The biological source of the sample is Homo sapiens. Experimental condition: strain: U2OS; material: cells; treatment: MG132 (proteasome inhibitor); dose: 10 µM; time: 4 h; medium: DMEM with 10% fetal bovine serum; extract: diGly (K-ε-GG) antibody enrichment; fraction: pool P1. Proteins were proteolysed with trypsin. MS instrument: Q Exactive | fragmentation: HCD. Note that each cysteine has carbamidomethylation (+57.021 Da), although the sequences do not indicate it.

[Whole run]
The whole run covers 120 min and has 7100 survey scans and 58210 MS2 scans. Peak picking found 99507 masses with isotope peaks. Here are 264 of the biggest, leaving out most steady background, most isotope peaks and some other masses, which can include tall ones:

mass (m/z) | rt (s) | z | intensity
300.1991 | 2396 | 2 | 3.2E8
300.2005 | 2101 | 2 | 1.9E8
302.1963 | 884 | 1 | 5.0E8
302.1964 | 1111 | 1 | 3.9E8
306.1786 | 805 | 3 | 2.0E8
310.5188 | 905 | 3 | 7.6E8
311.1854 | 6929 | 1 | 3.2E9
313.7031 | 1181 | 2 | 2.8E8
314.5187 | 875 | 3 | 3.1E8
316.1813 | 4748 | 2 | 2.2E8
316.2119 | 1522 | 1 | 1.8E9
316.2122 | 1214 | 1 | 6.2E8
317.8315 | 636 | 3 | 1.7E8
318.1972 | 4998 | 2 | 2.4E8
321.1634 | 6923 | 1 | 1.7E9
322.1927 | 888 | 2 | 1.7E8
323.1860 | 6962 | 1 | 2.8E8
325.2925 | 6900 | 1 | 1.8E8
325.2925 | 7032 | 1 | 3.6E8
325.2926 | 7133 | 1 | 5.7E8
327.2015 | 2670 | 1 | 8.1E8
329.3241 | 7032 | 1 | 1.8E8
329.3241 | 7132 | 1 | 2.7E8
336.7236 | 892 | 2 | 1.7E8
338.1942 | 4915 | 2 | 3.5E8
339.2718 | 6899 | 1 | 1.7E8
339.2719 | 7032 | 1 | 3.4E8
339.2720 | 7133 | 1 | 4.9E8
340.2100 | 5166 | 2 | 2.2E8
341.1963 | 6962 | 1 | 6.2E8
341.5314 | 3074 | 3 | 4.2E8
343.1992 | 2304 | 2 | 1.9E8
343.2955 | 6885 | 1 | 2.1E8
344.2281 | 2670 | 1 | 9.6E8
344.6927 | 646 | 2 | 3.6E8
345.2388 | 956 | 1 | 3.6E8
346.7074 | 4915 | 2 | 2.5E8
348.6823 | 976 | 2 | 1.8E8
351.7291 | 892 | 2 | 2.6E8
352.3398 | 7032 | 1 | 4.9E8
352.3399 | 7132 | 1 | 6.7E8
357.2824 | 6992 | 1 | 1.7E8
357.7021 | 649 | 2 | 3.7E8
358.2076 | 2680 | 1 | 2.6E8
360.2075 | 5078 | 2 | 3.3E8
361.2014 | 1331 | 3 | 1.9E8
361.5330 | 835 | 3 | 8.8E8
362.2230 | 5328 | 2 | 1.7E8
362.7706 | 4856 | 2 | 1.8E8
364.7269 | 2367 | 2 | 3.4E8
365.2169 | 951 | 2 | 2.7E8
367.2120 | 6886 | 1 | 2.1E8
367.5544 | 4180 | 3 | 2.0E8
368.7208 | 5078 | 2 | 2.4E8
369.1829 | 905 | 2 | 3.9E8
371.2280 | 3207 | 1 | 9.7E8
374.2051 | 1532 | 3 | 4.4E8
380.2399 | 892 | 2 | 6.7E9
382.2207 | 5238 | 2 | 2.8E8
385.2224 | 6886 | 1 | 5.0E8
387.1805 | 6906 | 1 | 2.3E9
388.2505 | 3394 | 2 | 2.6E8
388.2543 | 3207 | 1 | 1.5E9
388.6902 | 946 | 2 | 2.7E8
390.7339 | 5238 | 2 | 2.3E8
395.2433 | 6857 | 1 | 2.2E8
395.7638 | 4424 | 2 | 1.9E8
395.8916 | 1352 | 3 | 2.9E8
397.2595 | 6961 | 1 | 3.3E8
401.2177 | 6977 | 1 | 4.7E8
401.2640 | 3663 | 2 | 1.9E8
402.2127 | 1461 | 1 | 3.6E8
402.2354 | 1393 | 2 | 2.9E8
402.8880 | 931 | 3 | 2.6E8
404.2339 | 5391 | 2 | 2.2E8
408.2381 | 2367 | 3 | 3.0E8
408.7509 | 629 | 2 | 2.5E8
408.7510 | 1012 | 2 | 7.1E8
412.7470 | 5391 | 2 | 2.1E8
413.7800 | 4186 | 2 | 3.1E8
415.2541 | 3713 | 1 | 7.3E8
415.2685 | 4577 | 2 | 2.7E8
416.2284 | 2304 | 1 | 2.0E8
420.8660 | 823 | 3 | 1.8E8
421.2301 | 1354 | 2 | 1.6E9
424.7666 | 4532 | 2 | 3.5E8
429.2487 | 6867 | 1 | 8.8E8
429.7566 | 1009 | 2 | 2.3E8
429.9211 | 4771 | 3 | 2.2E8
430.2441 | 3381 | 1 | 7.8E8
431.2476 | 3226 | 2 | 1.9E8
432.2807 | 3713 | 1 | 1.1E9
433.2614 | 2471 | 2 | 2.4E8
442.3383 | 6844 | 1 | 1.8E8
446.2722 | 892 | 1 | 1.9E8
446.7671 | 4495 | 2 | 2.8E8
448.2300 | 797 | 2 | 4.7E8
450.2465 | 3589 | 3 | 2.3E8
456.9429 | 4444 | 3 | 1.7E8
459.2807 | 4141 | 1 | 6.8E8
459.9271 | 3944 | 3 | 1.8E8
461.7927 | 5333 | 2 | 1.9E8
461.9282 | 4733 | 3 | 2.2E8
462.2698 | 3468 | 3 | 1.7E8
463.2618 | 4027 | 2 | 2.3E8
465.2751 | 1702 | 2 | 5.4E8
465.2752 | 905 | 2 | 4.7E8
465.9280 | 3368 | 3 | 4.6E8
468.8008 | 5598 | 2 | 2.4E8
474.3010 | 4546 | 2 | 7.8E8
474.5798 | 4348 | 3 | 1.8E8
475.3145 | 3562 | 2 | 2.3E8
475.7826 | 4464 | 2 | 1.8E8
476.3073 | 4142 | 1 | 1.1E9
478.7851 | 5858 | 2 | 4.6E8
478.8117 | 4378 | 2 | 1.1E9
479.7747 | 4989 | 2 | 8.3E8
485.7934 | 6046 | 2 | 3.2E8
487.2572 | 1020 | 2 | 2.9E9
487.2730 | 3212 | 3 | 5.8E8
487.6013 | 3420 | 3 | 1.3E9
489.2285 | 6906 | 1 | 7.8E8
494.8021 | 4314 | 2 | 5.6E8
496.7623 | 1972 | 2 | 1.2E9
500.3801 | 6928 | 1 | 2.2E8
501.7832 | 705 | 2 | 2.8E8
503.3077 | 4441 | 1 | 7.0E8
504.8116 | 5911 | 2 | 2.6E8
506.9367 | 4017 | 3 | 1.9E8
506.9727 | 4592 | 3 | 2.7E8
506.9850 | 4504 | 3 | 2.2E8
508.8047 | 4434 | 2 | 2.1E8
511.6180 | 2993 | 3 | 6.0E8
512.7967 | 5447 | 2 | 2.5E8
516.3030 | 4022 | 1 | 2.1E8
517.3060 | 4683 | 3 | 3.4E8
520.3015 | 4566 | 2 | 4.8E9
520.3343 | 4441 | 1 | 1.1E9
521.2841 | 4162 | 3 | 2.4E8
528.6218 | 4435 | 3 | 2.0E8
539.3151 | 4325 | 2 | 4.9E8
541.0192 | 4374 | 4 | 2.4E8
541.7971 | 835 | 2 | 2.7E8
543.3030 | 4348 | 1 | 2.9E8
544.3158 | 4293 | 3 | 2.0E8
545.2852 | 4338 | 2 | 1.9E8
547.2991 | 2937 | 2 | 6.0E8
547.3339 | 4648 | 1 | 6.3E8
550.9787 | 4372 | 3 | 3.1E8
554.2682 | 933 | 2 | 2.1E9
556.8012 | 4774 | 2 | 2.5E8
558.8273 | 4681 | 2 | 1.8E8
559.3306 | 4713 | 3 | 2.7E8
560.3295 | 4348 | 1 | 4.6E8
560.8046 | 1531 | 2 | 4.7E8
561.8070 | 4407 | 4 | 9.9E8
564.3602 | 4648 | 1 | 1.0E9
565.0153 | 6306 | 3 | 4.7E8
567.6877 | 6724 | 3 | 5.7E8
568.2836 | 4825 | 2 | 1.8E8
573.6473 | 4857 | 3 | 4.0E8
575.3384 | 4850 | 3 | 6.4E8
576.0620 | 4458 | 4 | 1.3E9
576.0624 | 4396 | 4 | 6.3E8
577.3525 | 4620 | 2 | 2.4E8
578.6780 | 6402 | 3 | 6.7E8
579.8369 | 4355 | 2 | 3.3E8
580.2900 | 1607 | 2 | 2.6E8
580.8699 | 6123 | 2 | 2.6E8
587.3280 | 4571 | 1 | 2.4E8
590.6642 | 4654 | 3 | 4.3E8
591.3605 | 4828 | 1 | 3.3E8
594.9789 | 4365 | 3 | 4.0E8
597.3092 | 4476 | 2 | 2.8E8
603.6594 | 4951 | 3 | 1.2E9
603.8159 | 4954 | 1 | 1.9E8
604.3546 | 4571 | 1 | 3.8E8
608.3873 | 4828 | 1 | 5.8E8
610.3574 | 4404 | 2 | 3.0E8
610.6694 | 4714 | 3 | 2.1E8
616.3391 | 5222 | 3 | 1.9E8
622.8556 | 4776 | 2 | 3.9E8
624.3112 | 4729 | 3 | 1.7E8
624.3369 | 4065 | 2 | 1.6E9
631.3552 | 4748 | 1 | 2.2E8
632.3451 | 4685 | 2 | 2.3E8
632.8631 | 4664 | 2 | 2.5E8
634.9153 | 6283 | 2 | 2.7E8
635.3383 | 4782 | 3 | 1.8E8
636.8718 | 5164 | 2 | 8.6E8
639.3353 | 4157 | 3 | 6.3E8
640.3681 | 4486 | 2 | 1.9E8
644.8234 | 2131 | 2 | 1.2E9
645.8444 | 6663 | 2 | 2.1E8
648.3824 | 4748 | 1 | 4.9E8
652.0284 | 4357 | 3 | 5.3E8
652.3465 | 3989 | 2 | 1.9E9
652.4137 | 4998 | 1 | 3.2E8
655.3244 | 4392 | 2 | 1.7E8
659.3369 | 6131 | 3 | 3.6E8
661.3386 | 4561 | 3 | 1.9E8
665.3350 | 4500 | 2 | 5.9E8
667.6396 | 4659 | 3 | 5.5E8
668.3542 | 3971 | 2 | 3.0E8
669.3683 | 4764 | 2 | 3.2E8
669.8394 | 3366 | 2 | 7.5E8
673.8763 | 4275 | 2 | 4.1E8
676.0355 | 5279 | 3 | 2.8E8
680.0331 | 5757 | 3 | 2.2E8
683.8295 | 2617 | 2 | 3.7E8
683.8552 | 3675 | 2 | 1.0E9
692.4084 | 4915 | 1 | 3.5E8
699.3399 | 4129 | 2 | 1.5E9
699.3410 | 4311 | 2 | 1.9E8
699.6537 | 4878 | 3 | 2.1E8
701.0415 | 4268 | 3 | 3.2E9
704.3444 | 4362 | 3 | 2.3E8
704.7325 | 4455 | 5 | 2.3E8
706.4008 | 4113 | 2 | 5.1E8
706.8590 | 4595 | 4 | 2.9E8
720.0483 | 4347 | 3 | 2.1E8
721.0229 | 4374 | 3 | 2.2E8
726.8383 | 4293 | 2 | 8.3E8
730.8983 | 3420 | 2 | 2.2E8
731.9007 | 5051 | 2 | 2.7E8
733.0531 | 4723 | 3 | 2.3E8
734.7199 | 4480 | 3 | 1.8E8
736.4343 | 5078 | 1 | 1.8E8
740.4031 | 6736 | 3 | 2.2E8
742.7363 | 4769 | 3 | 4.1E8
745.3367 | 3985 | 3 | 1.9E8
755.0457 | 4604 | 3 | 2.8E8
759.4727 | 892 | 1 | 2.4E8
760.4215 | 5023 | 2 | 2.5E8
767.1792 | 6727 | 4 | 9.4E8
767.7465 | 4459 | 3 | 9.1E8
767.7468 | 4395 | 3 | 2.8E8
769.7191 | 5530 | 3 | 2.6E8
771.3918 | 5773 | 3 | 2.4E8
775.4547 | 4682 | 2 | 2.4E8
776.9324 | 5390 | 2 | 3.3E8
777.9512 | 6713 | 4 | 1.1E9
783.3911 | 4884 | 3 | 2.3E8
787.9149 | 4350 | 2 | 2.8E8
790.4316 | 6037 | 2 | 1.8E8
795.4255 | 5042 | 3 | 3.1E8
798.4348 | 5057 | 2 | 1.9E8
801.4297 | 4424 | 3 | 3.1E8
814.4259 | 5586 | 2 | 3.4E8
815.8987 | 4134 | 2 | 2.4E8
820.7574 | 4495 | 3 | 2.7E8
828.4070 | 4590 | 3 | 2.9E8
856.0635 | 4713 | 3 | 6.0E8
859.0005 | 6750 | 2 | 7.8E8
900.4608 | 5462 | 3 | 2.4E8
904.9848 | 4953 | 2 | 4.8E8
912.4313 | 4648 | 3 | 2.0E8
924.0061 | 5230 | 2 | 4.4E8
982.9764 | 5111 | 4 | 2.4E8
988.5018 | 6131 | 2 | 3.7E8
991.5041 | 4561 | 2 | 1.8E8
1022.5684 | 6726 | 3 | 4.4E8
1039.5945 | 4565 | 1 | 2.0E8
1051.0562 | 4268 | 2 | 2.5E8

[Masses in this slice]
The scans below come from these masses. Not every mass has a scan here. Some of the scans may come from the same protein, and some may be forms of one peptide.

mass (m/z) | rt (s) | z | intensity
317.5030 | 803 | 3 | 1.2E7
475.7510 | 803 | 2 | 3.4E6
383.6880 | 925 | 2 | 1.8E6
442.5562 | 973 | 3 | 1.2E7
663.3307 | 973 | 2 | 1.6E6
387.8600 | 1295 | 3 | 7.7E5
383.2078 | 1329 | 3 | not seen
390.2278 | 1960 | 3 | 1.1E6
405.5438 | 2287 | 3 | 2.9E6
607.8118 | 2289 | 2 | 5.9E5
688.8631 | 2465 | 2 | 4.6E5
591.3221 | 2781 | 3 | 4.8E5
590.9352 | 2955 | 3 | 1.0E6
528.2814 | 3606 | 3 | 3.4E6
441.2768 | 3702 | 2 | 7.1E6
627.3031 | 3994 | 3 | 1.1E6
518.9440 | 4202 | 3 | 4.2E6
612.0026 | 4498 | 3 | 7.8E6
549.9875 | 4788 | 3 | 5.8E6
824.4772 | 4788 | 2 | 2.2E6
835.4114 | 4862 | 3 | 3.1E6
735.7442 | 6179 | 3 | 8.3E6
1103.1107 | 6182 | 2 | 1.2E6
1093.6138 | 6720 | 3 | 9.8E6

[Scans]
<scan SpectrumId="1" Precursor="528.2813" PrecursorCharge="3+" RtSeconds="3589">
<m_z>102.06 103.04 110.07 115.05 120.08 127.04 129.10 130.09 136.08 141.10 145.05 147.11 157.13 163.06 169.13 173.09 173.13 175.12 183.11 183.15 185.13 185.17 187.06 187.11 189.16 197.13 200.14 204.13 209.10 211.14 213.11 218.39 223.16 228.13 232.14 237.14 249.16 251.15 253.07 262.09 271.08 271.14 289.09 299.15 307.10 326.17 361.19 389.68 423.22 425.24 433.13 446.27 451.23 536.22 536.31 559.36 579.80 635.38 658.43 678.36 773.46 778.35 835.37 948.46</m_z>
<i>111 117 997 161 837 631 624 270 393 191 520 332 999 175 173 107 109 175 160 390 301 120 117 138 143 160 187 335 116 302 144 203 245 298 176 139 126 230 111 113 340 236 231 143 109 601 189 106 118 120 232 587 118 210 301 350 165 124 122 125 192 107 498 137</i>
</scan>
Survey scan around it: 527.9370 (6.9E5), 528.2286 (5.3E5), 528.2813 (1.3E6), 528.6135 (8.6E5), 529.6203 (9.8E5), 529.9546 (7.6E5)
Proposed sequence: VPLDPLIGK[GG]NCDK [probable, 90%]
Fragment matches: y1-H2O at 129.10, y1-NH3 at 130.09, y1 at 147.11, a2 at 169.13, b2 at 197.13, y5++ at 389.68, b4 at 425.24, y4 at 536.22, y9++ at 579.80, b6 at 635.38, y5 at 778.35, y6 at 835.37, y7 at 948.46

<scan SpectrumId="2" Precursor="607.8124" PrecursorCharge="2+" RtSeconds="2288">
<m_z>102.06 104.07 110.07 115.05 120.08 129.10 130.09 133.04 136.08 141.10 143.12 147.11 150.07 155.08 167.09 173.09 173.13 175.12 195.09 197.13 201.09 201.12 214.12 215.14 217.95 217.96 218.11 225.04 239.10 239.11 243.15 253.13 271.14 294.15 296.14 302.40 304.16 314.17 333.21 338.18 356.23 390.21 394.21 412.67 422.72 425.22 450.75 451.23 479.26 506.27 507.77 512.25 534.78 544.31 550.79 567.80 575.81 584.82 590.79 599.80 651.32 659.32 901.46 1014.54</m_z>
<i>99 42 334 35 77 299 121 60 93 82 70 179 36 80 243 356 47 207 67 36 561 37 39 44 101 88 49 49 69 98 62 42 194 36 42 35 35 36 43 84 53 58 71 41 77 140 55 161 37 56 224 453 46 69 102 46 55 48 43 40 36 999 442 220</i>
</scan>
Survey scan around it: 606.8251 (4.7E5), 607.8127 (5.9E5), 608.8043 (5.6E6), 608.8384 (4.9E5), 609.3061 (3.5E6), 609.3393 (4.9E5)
Proposed sequence: AEIK[GG]FSSYR [confident, 99%]
Fragment matches: imm. E at 102.06, imm. F at 120.08, imm. Y at 136.08, a2 at 173.09, y1 at 175.12, b2 at 201.09, b3 at 314.17, y2 at 338.18, IK[GG] internal at 356.23, K[GG]F internal at 390.21, y3 at 425.22, y6++ at 451.23, y7++ at 507.77, y4 at 512.25, y5 at 659.32, y6 at 901.46, y7 at 1014.54

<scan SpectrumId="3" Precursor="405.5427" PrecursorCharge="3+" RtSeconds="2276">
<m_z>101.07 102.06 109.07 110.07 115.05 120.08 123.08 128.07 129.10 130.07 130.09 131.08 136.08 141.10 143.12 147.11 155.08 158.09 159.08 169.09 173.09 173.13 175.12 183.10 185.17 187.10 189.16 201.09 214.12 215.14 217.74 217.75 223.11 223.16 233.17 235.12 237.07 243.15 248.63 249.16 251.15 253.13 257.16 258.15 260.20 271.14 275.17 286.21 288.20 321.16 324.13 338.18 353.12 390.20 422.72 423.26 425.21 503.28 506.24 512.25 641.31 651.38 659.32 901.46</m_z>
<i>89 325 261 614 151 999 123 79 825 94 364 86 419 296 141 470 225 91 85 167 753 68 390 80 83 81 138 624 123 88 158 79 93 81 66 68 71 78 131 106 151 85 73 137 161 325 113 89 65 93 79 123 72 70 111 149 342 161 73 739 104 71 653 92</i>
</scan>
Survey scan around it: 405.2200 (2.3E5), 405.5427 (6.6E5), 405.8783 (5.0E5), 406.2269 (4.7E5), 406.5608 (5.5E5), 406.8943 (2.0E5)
Same neutral mass as scan 2, at another charge and at about the same time. Recurring here: scan 2's b2, y1, y2, y3, y4, y5 and y6.
Proposed sequence: AEIK[GG]FSSYR [confident, 99%]
Fragment matches: imm. E at 102.06, imm. F at 120.08, imm. Y at 136.08, y1-NH3 at 158.09, a2 at 173.09, y1 at 175.12, b2 at 201.09, y2-NH3 at 321.16, y2 at 338.18, y3 at 425.21, y4 at 512.25, y5-H2O at 641.31, y5 at 659.32, y6 at 901.46

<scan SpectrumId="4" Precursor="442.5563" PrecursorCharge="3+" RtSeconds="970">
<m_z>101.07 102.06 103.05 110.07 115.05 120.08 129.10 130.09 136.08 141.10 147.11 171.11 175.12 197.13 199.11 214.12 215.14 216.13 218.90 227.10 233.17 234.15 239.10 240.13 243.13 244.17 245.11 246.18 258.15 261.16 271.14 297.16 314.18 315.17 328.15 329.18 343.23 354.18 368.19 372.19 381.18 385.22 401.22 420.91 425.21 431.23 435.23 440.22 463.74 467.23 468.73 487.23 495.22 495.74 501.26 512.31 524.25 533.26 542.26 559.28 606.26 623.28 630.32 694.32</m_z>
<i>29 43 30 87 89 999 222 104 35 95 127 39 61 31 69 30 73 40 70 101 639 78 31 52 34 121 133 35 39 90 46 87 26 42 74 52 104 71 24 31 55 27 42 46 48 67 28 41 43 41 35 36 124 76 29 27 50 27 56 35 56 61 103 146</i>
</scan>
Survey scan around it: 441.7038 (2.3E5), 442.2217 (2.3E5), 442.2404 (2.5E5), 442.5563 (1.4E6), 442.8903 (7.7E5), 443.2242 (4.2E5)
Proposed sequence: FIEK[GG]AQNM[Oxidation]SK [confident, 99%]
Fragment matches: imm. Q at 101.07, imm. E at 102.06, imm. F at 120.08, y1-H2O at 129.10, y1-NH3 at 130.09, y1 at 147.11, IE-CO internal at 215.14, y2-H2O at 216.13, a2 at 233.17, y2 at 234.15, IE internal at 243.13, b2 at 261.16, K[GG]A internal at 314.18, EK[GG]-H2O internal at 354.18, EK[GG] internal at 372.19, y3 at 381.18, y4-CH4SO at 431.23, y7++ at 468.73, y4 at 495.22, y8-H2O++ at 524.25, y5-CH4SO at 559.28, y5-NH3 at 606.26, y5 at 623.28, y6-CH4SO at 630.32, y6 at 694.32

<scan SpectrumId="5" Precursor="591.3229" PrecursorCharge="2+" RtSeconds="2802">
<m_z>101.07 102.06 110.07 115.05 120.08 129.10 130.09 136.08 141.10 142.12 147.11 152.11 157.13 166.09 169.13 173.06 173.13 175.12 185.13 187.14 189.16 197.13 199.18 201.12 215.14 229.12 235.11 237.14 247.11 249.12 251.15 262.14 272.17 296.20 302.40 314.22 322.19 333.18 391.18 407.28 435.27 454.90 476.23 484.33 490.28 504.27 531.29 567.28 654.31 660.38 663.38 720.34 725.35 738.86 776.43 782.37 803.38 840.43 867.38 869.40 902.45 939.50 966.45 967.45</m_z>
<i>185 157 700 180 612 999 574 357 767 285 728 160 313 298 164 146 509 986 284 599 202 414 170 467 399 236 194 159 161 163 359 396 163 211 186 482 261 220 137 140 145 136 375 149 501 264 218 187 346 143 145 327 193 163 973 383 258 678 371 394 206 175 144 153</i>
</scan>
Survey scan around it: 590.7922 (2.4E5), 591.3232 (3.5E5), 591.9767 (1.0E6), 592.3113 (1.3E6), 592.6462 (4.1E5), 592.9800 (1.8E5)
Proposed sequence: K[GG]VYELM[Oxidation]LR [unlikely, 30%]; alternatively something else [likely, 70%]
Fragment matches: imm. E at 102.06, imm. Y at 136.08, y1 at 175.12, a2 at 314.22, y4-CH4SO at 484.33, b7++ at 504.27, y4-NH3 at 531.29, y6-CH4SO at 776.43, y6 at 840.43, y7 at 939.50
Looks chimeric with: LTVM[Oxidation]TDLEDK (2+, m/z 590.79): y1 at 147.11, b2 at 215.14, y2 at 262.14, y3 at 391.18, y6 at 720.34, y7 at 867.38, y8 at 966.45

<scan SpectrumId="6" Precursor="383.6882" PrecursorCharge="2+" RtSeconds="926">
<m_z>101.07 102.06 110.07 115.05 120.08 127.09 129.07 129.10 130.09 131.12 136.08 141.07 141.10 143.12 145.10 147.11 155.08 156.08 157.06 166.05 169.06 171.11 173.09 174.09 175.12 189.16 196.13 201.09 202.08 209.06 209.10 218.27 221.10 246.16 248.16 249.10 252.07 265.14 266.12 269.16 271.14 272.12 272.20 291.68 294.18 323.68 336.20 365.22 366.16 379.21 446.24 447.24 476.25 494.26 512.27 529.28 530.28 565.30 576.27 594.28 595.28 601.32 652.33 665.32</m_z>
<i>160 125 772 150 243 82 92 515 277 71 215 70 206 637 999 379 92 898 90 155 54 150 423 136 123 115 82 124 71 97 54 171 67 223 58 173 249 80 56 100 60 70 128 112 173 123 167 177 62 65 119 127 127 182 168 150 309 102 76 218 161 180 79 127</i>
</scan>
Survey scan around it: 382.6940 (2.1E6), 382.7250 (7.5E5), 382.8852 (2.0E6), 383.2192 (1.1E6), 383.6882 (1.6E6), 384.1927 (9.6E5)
Proposed sequence: NSAEAFK [probable, 90%]
Fragment matches: imm. E at 102.06, imm. F at 120.08, y1-H2O at 129.10, y1-NH3 at 130.09, y1 at 147.11, a2 at 174.09, b2 at 202.08, y2 at 294.18, y3 at 365.22, y4-H2O at 476.25, y4 at 494.26, y5 at 565.30, y6 at 652.33

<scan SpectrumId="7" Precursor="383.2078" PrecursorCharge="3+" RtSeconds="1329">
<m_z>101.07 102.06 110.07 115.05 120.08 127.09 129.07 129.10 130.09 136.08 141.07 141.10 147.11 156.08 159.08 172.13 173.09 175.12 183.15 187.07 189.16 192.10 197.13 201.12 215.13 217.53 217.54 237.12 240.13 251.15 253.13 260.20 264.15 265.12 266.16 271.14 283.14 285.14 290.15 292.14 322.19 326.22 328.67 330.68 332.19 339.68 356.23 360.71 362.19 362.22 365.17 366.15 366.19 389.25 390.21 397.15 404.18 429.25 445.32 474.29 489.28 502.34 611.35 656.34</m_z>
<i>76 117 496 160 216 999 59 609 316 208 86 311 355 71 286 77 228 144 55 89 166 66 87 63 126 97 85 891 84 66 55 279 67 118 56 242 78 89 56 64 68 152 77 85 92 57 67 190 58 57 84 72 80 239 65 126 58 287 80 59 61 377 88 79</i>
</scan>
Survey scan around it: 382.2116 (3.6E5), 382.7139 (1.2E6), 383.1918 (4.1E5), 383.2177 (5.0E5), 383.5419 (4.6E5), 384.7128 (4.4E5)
Proposed sequence: K[GG]FVETPGQK [confident, 99%]
Fragment matches: imm. Q at 101.07, imm. E at 102.06, imm. F at 120.08, y1-H2O at 129.10, y1-NH3 at 130.09, y1 at 147.11, y4++ at 215.13, y3 at 332.19, a2 at 362.22, b2 at 390.21, y4 at 429.25, b3 at 489.28

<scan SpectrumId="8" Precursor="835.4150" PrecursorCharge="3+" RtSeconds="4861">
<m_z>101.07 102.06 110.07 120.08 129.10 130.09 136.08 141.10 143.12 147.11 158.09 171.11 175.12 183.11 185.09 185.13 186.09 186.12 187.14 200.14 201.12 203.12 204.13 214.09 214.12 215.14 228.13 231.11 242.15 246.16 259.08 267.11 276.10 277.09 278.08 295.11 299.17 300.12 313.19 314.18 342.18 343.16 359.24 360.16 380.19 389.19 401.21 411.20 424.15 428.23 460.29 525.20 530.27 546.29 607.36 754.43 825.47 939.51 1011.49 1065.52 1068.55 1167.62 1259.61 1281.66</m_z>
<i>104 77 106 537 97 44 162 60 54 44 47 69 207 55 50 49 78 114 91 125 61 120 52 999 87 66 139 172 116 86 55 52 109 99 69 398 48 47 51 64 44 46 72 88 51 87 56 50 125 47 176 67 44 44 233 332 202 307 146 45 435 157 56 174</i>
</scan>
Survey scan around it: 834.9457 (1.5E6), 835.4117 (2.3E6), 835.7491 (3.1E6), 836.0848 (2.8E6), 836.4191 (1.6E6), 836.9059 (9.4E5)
Proposed sequence: FM[Oxidation]ETSAK[GG]ANINVENAFFTLAR [confident, 99%]
Fragment matches: imm. E at 102.06, imm. F at 120.08, y1-NH3 at 158.09, y1 at 175.12, LA internal at 185.13, AN internal at 186.09, NV-CO internal at 186.12, TL-CO internal at 187.14, NI-CO internal at 200.14, NV internal at 214.12, TL internal at 215.14, NI internal at 228.13, b2-CH4SO at 231.11, y2 at 246.16, M[Oxidation]E-H2O internal at 259.08, M[Oxidation]E internal at 277.09, b2 at 295.11, ANI internal at 299.17, AK[GG] internal at 314.18, NIN internal at 342.18, NVE internal at 343.16, y3 at 359.24, b3-CH4SO at 360.16, SAK[GG] internal at 401.21, b3 at 424.15, K[GG]AN internal at 428.23, y4 at 460.29, b4 at 525.20, y5 at 607.36, y6 at 754.43, y7 at 825.47, y8 at 939.51, y9 at 1068.55, y10 at 1167.62, y11 at 1281.66

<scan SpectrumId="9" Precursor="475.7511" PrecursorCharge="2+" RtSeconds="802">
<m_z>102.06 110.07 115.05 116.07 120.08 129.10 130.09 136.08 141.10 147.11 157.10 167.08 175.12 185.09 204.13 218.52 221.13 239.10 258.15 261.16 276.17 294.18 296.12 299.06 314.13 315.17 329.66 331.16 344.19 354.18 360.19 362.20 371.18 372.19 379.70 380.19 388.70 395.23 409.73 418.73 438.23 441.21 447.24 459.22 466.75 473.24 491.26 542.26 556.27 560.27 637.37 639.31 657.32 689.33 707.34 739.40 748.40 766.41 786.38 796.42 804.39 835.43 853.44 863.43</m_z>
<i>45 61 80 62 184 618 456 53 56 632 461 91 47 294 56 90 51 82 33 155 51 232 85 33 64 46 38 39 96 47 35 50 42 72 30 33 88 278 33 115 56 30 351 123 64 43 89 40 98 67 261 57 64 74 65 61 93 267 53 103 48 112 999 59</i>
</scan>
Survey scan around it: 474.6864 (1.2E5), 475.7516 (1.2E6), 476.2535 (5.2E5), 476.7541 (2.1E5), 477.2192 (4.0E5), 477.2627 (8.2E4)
Proposed sequence: PSEK[GG]TFK [confident, 99%]
Fragment matches: imm. E at 102.06, imm. F at 120.08, y1-H2O at 129.10, y1-NH3 at 130.09, y1 at 147.11, a2 at 157.10, b2-H2O at 167.08, b2 at 185.09, y2-H2O at 276.17, y2 at 294.18, b3-H2O at 296.12, b3 at 314.13, K[GG]T internal at 344.19, EK[GG]-H2O internal at 354.18, EK[GG] internal at 372.19, y3 at 395.23, SEK[GG]-H2O internal at 441.21, SEK[GG] internal at 459.22, prec-H2O++ at 466.75, K[GG]TF internal at 491.26, b4 at 556.27, SEK[GG]T internal at 560.27, y4 at 637.37, b5-H2O at 639.31, b5 at 657.32, y5-H2O at 748.40, y5 at 766.41, b6-H2O at 786.38, b6 at 804.39, y6-H2O at 835.43, y6 at 853.44

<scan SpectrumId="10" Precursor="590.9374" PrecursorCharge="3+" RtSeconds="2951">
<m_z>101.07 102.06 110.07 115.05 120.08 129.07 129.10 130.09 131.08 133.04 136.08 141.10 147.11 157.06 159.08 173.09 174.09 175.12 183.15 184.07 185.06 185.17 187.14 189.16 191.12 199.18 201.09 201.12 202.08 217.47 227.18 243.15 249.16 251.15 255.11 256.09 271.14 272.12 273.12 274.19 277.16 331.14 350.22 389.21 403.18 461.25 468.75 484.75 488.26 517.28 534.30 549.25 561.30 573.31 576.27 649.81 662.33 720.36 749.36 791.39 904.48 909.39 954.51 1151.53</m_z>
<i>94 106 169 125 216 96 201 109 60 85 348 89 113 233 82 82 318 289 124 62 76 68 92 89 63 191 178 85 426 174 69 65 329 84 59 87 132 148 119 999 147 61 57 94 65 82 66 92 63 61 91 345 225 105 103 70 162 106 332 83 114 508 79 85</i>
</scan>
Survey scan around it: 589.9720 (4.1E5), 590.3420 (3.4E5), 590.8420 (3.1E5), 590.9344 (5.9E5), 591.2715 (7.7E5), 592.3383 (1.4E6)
Proposed sequence: NSAEAFK[GG]CSICDVR [confident, 99%]
Fragment matches: imm. E at 102.06, imm. F at 120.08, SA-CO internal at 131.08, imm. C(cam) at 133.04, SA internal at 159.08, AE-CO internal at 173.09, a2 at 174.09, y1 at 175.12, b2-H2O at 184.07, b2-NH3 at 185.06, AE internal at 201.09, SI internal at 201.12, b2 at 202.08, b3-H2O at 255.11, b3-NH3 at 256.09, AEA internal at 272.12, b3 at 273.12, y2 at 274.19, y3 at 389.21, K[GG]C internal at 403.18, AFK[GG] internal at 461.25, y4 at 549.25, y8++ at 576.27, y9++ at 649.81, y5 at 662.33, y6 at 749.36, y7 at 909.39, y8 at 1151.53

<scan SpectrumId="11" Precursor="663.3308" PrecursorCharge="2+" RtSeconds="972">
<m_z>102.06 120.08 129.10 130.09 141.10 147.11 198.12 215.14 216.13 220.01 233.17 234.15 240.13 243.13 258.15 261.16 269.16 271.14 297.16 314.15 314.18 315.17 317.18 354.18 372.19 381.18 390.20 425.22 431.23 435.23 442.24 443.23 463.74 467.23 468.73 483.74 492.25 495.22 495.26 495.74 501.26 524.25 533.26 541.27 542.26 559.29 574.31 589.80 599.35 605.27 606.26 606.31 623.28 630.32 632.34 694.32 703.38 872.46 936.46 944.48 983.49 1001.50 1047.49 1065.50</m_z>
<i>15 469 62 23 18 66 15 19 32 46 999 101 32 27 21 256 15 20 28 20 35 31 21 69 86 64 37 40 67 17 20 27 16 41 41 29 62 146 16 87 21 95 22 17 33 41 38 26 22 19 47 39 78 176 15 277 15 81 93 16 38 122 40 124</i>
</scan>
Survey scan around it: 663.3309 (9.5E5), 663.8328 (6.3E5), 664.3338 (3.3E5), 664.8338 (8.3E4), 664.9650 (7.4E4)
The same neutral mass as scan 4, in a different charge state and at about the same time. Recurring here: scan 4's b2, y1, y2, y3, y4, y5, y6 and y7++.
Proposed sequence: FIEK[GG]AQNM[Oxidation]SK [confident, 99%]
Fragment matches: imm. E at 102.06, imm. F at 120.08, y1-H2O at 129.10, y1-NH3 at 130.09, y1 at 147.11, IE-CO internal at 215.14, y2-H2O at 216.13, a2 at 233.17, y2 at 234.15, IE internal at 243.13, b2 at 261.16, AQN internal at 314.15, K[GG]A internal at 314.18, y3-CH4SO at 317.18, b3-H2O at 372.19, y3 at 381.18, b3 at 390.20, EK[GG]A-H2O internal at 425.22, y4-CH4SO at 431.23, K[GG]AQ internal at 442.24, EK[GG]A internal at 443.23, y7++ at 468.73, y4 at 495.22, y8-CH4SO++ at 501.26, y8-H2O++ at 524.25, y8++ at 533.26, y5-CH4SO at 559.29, y9++ at 589.80, y5-H2O at 605.27, y5-NH3 at 606.26, y5 at 623.28, y6-CH4SO at 630.32, b4 at 632.34, y6 at 694.32, b5 at 703.38, y7-CH4SO at 872.46, y7 at 936.46, y8-CH4SO at 1001.50, y8-H2O at 1047.49, y8 at 1065.50

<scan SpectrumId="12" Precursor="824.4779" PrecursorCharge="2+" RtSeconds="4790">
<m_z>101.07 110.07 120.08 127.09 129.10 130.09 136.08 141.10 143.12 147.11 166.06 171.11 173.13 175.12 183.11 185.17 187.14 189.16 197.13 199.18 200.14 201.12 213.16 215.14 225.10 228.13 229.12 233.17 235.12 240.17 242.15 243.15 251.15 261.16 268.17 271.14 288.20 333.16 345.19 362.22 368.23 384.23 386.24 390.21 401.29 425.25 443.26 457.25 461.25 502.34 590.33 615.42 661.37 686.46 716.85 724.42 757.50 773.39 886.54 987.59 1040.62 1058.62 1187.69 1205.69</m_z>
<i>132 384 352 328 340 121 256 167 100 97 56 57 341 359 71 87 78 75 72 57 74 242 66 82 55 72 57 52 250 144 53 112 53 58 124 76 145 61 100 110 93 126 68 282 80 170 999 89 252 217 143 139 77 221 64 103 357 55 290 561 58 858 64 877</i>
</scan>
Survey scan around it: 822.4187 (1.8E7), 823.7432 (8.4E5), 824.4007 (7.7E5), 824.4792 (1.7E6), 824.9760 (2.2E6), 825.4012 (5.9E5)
Proposed sequence: SLK[GG]FATEAAITILR [confident, 99%]
Fragment matches: imm. F at 120.08, a2 at 173.13, y1 at 175.12, b2-H2O at 183.11, IT-CO internal at 187.14, IT-H2O internal at 197.13, b2 at 201.12, IT internal at 215.14, y2 at 288.20, K[GG]F-CO internal at 362.22, K[GG]F internal at 390.21, y3 at 401.29, b3-H2O at 425.25, b3 at 443.26, K[GG]FA internal at 461.25, y4 at 502.34, b4 at 590.33, y5 at 615.42, b5 at 661.37, y6 at 686.46, y12++ at 724.42, y7 at 757.50, y8 at 886.54, y9 at 987.59, y10-H2O at 1040.62, y10 at 1058.62, y11-H2O at 1187.69, y11 at 1205.69

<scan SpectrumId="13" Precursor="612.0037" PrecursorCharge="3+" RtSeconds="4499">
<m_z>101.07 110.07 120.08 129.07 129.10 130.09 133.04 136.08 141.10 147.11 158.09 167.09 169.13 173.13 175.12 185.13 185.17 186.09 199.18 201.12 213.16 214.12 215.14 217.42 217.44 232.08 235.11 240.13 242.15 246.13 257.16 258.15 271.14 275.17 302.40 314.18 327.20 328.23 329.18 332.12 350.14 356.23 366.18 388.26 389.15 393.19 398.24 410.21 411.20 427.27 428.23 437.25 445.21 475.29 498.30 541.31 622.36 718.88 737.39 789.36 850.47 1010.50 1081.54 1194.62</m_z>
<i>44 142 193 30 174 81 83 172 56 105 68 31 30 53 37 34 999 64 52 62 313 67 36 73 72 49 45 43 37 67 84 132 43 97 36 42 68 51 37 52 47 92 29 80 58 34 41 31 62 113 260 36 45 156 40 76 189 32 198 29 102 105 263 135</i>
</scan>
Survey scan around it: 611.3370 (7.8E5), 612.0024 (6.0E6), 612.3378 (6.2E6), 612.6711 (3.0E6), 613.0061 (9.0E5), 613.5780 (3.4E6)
Proposed sequence: IVNAK[GG]IACLDFSLQK [confident, 99%]
Fragment matches: imm. Q at 101.07, imm. F at 120.08, y1-H2O at 129.10, y1-NH3 at 130.09, imm. C(cam) at 133.04, y1 at 147.11, NA-CO internal at 158.09, SL-CO internal at 173.13, IA internal at 185.13, a2 at 185.17, NA internal at 186.09, SL internal at 201.12, b2 at 213.16, VN internal at 214.12, AC internal at 232.08, FS internal at 235.11, LQ internal at 242.15, y2-H2O at 257.16, y2-NH3 at 258.15, y2 at 275.17, AK[GG] internal at 314.18, b3 at 327.20, K[GG]I-CO internal at 328.23, SLQ internal at 329.18, DFS-H2O internal at 332.12, DFS internal at 350.14, K[GG]I internal at 356.23, y3 at 388.26, CLD internal at 389.15, b4 at 398.24, AK[GG]I internal at 427.27, NAK[GG] internal at 428.23, y4 at 475.29, AK[GG]IA internal at 498.30, NAK[GG]I internal at 541.31, y5 at 622.36, y11++ at 718.88, y6 at 737.39, y7 at 850.47, y8 at 1010.50, y9 at 1081.54, y10 at 1194.62

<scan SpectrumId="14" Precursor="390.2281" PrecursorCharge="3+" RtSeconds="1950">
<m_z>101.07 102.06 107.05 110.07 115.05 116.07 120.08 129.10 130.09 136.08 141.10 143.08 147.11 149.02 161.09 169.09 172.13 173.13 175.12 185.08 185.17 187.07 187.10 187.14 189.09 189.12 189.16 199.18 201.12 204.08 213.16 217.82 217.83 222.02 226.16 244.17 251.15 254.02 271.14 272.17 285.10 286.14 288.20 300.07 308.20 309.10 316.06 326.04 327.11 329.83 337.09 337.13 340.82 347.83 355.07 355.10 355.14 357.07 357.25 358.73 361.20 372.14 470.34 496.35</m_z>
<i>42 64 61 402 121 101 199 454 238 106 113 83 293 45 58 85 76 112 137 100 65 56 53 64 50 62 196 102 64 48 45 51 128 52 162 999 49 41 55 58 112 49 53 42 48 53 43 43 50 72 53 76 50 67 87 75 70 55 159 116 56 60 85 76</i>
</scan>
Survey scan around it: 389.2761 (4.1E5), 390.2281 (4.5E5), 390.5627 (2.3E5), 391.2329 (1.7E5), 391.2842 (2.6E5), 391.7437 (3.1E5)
Proposed sequence: NGK[GG]GEVIIPK [probable, 90%]
Fragment matches: imm. E at 102.06, y1-H2O at 129.10, y1-NH3 at 130.09, y1 at 147.11, y2-H2O at 226.16, y2 at 244.17, GEV internal at 286.14, y3 at 357.25, y4 at 470.34

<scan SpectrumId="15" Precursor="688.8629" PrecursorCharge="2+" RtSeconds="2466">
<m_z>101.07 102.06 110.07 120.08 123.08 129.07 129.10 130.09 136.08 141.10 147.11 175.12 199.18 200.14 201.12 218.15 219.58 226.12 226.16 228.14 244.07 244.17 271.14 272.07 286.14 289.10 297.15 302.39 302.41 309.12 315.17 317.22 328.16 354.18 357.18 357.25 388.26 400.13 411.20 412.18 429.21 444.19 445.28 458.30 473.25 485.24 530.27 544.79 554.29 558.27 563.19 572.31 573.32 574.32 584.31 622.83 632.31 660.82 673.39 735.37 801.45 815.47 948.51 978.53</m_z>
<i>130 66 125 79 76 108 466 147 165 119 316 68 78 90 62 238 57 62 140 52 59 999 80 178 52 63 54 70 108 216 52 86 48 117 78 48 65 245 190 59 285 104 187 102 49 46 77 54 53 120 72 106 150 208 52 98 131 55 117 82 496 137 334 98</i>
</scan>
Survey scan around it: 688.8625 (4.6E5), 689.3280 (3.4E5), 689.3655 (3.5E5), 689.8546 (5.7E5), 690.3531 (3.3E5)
Proposed sequence: EGK[GG]FGAVEGAVAK [confident, 99%]
Fragment matches: a1 at 102.06, imm. F at 120.08, y1-H2O at 129.10, y1-NH3 at 130.09, y1 at 147.11, y2-H2O at 200.14, y2-NH3 at 201.12, y2 at 218.15, GAV internal at 228.14, VEG internal at 286.14, y3 at 317.22, GAVE internal at 357.18, y4 at 388.26, b3-H2O at 411.20, b3-NH3 at 412.18, b3 at 429.21, y5 at 445.28, b4-H2O at 558.27, y6 at 574.32, y7 at 673.39, y9 at 801.45, y10 at 948.51

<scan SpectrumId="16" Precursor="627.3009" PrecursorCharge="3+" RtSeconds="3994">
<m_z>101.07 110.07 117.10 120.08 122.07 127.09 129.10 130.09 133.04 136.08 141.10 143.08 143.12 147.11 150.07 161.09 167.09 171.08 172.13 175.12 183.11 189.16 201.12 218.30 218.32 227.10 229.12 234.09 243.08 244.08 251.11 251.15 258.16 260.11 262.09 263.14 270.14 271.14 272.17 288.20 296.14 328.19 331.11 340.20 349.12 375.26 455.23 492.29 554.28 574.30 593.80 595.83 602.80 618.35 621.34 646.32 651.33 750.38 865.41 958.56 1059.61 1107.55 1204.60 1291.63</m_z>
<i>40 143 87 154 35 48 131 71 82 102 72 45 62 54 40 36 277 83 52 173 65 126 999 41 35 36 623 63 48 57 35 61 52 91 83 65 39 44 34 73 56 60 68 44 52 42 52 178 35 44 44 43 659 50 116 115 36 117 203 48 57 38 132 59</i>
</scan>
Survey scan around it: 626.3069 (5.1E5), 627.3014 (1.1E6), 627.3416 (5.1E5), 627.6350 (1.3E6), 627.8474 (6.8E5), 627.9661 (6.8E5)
Proposed sequence: DLVCTSPK[GG]DEEGFLR [confident, 99%]
Fragment matches: imm. F at 120.08, imm. C(cam) at 133.04, y1 at 175.12, a2 at 201.12, b2 at 229.12, CT-CO internal at 234.09, CT-H2O internal at 244.08, VC internal at 260.11, CT internal at 262.09, y2 at 288.20, b3 at 328.19, CTS-H2O internal at 331.11, PK[GG] internal at 340.20, CTS internal at 349.12, PK[GG]D internal at 455.23, y4 at 492.29, y8++ at 554.28, y9-H2O++ at 593.80, y9++ at 602.80, y5 at 621.34, y10++ at 646.32, y6 at 750.38, y7 at 865.41, y8 at 1107.55, y9 at 1204.60, y10 at 1291.63

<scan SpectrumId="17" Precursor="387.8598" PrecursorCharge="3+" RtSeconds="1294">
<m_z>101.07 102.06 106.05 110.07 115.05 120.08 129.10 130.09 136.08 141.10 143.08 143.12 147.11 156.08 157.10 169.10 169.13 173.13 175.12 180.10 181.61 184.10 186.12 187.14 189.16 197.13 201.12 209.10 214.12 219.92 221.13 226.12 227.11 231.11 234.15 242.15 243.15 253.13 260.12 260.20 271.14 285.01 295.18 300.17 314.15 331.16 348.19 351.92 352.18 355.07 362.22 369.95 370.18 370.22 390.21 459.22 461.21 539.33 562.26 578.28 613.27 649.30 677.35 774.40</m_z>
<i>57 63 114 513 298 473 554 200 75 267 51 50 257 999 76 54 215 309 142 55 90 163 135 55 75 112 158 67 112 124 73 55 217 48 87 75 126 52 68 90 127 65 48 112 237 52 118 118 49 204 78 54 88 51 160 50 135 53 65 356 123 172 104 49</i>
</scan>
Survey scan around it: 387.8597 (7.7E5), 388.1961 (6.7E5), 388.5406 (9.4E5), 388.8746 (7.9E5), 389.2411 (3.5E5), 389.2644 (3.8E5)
Proposed sequence: GGVGK[GG]STFSAH [confident, 99%]
Fragment matches: imm. H at 110.07, b2 at 115.05, imm. F at 120.08, y1 at 156.08, a3 at 186.12, y2-H2O at 209.10, b3 at 214.12, y2 at 227.11, y4++ at 231.11, a4 at 243.15, b4-H2O at 253.13, b4 at 271.14, y3 at 314.15, y4 at 461.21, y5 at 562.26, y6 at 649.30

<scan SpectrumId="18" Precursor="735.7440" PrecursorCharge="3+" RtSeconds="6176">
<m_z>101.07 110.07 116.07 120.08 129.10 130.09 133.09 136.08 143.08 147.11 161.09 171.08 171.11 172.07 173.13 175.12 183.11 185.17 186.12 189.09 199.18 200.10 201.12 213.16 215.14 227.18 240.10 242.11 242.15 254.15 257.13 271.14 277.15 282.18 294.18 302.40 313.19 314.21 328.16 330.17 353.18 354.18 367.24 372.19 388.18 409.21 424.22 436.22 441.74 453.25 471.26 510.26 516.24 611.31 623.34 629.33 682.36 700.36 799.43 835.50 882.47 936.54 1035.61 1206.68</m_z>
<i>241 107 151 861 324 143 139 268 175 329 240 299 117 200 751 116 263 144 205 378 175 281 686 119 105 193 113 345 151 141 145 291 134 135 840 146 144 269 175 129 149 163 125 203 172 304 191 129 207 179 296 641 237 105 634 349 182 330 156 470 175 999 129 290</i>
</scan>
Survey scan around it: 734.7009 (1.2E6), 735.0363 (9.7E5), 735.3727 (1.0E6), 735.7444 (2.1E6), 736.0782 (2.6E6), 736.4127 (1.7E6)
Proposed sequence: STAQQLAVTVGNVTVIITDFK [confident, 99%]
Fragment matches: imm. Q at 101.07, imm. F at 120.08, y1-H2O at 129.10, y1-NH3 at 130.09, y1 at 147.11, a2 at 161.09, b2-H2O at 171.08, AV internal at 171.11, GN internal at 172.07, VT-CO internal at 173.13, VT-H2O internal at 183.11, VI-CO internal at 185.17, b2 at 189.09, II-CO internal at 199.18, AQ internal at 200.10, VT internal at 201.12, VI internal at 213.16, IT internal at 215.14, II internal at 227.18, b3-H2O at 242.11, QL internal at 242.15, QQ internal at 257.13, VGN internal at 271.14, y2-NH3 at 277.15, y2 at 294.18, QLA internal at 313.19, TVI internal at 314.21, AQQ internal at 328.16, ITD internal at 330.17, TVGN internal at 372.19, b4 at 388.18, y3 at 409.21, y4 at 510.26, b5 at 516.24, y5 at 623.34, b6 at 629.33, b7-H2O at 682.36, b7 at 700.36, b8 at 799.43, y7 at 835.50, b9-H2O at 882.47, y8 at 936.54, y9 at 1035.61, y11 at 1206.68

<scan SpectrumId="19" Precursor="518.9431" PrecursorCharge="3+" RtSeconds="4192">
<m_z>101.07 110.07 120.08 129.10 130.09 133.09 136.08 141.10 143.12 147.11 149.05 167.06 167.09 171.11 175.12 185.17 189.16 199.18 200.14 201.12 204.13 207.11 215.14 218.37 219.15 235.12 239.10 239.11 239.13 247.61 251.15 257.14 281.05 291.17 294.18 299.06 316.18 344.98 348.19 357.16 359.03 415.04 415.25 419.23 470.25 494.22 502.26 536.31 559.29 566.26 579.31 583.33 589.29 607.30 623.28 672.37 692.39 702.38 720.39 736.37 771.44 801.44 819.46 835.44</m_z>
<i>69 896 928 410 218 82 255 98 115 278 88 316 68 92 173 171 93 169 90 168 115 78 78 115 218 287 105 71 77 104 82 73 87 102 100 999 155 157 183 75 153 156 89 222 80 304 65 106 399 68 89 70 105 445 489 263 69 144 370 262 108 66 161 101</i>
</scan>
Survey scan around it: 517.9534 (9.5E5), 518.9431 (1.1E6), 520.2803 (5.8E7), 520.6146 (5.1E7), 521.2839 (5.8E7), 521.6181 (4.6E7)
Proposed sequence: HPVCLLVLGM[Oxidation]AGSGK [confident, 99%]
Fragment matches: imm. H at 110.07, y1-H2O at 129.10, y1-NH3 at 130.09, LG-CO internal at 143.12, y1 at 147.11, LG internal at 171.11, y2 at 204.13, b2 at 235.12, b4++ at 247.61, y3 at 291.17, b3-H2O at 316.18, y4 at 348.19, PVC internal at 357.16, y5 at 419.23, PVCL internal at 470.25, b4 at 494.22, y6-CH4SO at 502.26, y7-CH4SO at 559.29, y6 at 566.26, a5 at 579.31, PVCLL internal at 583.33, b5-H2O at 589.29, b5 at 607.30, y7 at 623.28, y8-CH4SO at 672.37, a6 at 692.39, b6-H2O at 702.38, b6 at 720.39, y8 at 736.37, y9-CH4SO at 771.44, b7-H2O at 801.44, b7 at 819.46, y9 at 835.44

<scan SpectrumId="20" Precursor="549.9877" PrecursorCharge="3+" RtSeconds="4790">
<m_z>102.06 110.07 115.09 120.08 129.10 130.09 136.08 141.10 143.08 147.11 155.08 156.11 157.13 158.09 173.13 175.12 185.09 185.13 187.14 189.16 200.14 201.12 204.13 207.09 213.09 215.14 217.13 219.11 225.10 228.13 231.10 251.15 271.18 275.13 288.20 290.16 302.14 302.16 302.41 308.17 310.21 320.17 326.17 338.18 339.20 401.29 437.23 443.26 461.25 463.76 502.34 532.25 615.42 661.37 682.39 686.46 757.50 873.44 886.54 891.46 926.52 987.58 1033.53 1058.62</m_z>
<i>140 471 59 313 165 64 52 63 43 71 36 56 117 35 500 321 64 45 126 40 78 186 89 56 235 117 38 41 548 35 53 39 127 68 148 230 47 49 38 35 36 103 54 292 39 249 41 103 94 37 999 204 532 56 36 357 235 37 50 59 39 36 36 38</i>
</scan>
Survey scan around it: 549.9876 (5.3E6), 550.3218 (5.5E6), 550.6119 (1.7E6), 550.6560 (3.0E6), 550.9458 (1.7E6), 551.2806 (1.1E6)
The same neutral mass as scan 12, at another charge and at about the same time. Shared peaks include scan 12's y3, y4, y5, y6, y7, y8, y9 and y10.
Proposed sequence: SLK[GG]FATEAAITILR [confident, 99%]
Fragment matches: imm. E at 102.06, AA-CO internal at 115.09, imm. F at 120.08, AA internal at 143.08, AI-CO internal at 157.13, y1-NH3 at 158.09, a2 at 173.13, y1 at 175.12, AI internal at 185.13, IT-CO internal at 187.14, b2 at 201.12, TE-H2O internal at 213.09, IT internal at 215.14, FA internal at 219.11, TE internal at 231.10, y2-NH3 at 271.18, y2 at 288.20, ATE internal at 302.14, y3 at 401.29, b7-H2O++ at 437.23, b3 at 443.26, K[GG]FA internal at 461.25, y4 at 502.34, y5 at 615.42, b5 at 661.37, y6 at 686.46, y7 at 757.50, b7-H2O at 873.44, y8 at 886.54, b7 at 891.46, y9 at 987.58, b9 at 1033.53, y10 at 1058.62

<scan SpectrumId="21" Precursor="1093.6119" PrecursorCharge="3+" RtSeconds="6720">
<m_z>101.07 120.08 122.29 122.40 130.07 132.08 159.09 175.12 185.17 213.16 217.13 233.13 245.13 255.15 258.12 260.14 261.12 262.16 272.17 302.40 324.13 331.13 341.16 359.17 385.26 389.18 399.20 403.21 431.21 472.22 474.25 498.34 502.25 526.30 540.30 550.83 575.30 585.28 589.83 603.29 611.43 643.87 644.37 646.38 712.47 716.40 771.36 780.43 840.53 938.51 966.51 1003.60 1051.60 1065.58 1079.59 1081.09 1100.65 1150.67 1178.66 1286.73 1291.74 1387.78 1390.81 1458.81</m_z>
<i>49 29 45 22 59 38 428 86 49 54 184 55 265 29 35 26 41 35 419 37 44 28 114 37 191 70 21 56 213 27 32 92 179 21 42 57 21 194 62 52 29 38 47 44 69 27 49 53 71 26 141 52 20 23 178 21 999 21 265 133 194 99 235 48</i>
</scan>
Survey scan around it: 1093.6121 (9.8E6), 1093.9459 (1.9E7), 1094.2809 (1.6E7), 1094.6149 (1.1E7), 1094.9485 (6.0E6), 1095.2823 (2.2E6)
Proposed sequence: LVLTSEHWLVLVPFWATWPYQTLLLPR [confident, 99%]
Fragment matches: imm. Q at 101.07, imm. F at 120.08, imm. W at 159.09, y1 at 175.12, a2 at 185.17, b2 at 213.16, PF-CO internal at 217.13, PY-CO internal at 233.13, PF internal at 245.13, y2-NH3 at 255.15, WA internal at 258.12, PY internal at 261.12, y2 at 272.17, WAT-H2O internal at 341.16, WAT internal at 359.17, y3 at 385.26, PYQ internal at 389.18, PFW internal at 431.21, y4 at 498.34, PFWA internal at 502.25, b9++ at 540.30, y9++ at 550.83, b10++ at 589.83, PFWAT internal at 603.29, y5 at 611.43, y10++ at 643.87, y10++ 13C at 644.37, b11++ at 646.38, y6 at 712.47, PYQTLL internal at 716.40, b7 at 780.43, y7 at 840.53, a8 at 938.51, b8 at 966.51, y8 at 1003.60, a9 at 1051.60, b9 at 1079.59, b18-H2O++ at 1081.09, y9 at 1100.65, a10 at 1150.67, b10 at 1178.66, y10 at 1286.73, b11 at 1291.74, y11 at 1387.78, b12 at 1390.81, y12 at 1458.81

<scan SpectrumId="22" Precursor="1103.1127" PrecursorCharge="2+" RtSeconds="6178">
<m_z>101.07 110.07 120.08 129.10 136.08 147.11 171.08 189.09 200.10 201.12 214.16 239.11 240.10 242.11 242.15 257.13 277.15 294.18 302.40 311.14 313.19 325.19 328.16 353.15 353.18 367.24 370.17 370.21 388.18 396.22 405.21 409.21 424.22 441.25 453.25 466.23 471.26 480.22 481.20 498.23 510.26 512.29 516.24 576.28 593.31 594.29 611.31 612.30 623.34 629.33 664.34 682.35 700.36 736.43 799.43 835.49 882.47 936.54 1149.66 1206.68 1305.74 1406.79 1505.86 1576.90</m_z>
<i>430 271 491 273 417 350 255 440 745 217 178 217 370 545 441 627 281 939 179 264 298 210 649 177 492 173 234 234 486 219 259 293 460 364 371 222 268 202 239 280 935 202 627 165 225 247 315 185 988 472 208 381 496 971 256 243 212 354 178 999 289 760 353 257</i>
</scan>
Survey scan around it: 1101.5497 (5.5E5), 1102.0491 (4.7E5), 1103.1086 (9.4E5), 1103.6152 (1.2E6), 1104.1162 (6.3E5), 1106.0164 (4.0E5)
Same neutral mass as scan 18, in a different charge state and at about the same time. Recurring here: scan 18's y1, y2, y3, y4, y5, y7, y8 and y11.
Proposed sequence: STAQQLAVTVGNVTVIITDFK [confident, 99%]
Fragment matches: imm. Q at 101.07, imm. F at 120.08, y1-H2O at 129.10, y1 at 147.11, b2-H2O at 171.08, b2 at 189.09, AQ internal at 200.10, VT internal at 201.12, QL-CO internal at 214.16, b3-H2O at 242.11, QL internal at 242.15, QQ internal at 257.13, y2 at 294.18, QLA internal at 313.19, AQQ internal at 328.16, b4-H2O at 370.17, QQL internal at 370.21, b4 at 388.18, y3 at 409.21, AQQL internal at 441.25, b5-H2O at 498.23, y4 at 510.26, b5 at 516.24, b6-H2O at 611.31, b6-NH3 at 612.30, y5 at 623.34, b6 at 629.33, b7-H2O at 682.35, b7 at 700.36, y6 at 736.43, b8 at 799.43, y7 at 835.49, b9-H2O at 882.47, y8 at 936.54, y10 at 1149.66, y11 at 1206.68, y12 at 1305.74, y13 at 1406.79, y14 at 1505.86, y15 at 1576.90

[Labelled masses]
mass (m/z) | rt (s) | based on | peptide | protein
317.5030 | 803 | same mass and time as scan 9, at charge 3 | PSEK[GG]TFK | MAP1LC3B2 (or a close relative)
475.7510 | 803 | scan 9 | PSEK[GG]TFK | MAP1LC3B2 (or a close relative)
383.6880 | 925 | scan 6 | NSAEAFK | RYBP (or a close relative)
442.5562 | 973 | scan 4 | FIEK[GG]AQNM[Oxidation]SK | GPN1
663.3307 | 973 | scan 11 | FIEK[GG]AQNM[Oxidation]SK | GPN1
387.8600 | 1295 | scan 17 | GGVGK[GG]STFSAH | NUBP1
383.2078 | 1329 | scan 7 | K[GG]FVETPGQK | SSB
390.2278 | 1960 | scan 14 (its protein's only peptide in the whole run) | NGK[GG]GEVIIPK | B3GNT2 (rests on one peptide)
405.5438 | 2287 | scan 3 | AEIK[GG]FSSYR | PTGES2
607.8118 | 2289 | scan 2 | AEIK[GG]FSSYR | PTGES2
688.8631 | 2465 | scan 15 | EGK[GG]FGAVEGAVAK | PTGES2
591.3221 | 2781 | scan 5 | K[GG]VYELM[Oxidation]LR (only a guess) | SNX13, if the peptide is right
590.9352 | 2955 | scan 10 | NSAEAFK[GG]CSICDVR | RYBP
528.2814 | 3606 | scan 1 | VPLDPLIGK[GG]NCDK | NUBP1
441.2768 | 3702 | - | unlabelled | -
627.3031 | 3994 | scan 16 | DLVCTSPK[GG]DEEGFLR | SNX13
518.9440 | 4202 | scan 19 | HPVCLLVLGM[Oxidation]AGSGK | GPN1
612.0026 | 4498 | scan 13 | IVNAK[GG]IACLDFSLQK | TCP1
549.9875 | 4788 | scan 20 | SLK[GG]FATEAAITILR | TCP1
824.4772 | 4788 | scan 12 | SLK[GG]FATEAAITILR | TCP1
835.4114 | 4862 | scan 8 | FM[Oxidation]ETSAK[GG]ANINVENAFFTLAR | RAB8A
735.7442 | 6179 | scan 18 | STAQQLAVTVGNVTVIITDFK | RYBP
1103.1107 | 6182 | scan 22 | STAQQLAVTVGNVTVIITDFK | RYBP
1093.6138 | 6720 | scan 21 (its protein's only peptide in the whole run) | LVLTSEHWLVLVPFWATWPYQTLLLPR | GALT (rests on one peptide)

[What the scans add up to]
- Scans 1 and 17: 2 peptides of Cytosolic Fe-S cluster assembly factor NUBP1 (NUBP1, P53384). These scans cover residues 64-74 and 267-279 of its 320 residues.
- Scans 2, 3 and 15: 2 peptides of Prostaglandin E synthase 2 (PTGES2, Q9H7Z7). These scans cover residues 138-146 and 267-279 of its 377 residues.
- Scans 4, 11 and 19: 2 peptides of GPN-loop GTPase 1 (GPN1, Q9HCN4). These scans cover residues 18-32 and 108-117 of its 374 residues.
- Scans 6, 10, 18 and 22: 3 peptides of RING1 and YY1-binding protein (RYBP, Q8N488). These scans cover residues 34-47 and 154-174 of its 228 residues. 1 of the peptides could also come from a close relative.
- Scans 12, 13 and 20: 2 peptides of T-complex protein 1 subunit alpha (TCP1, P17987). These scans cover residues 229-243 and 513-526 of its 556 residues.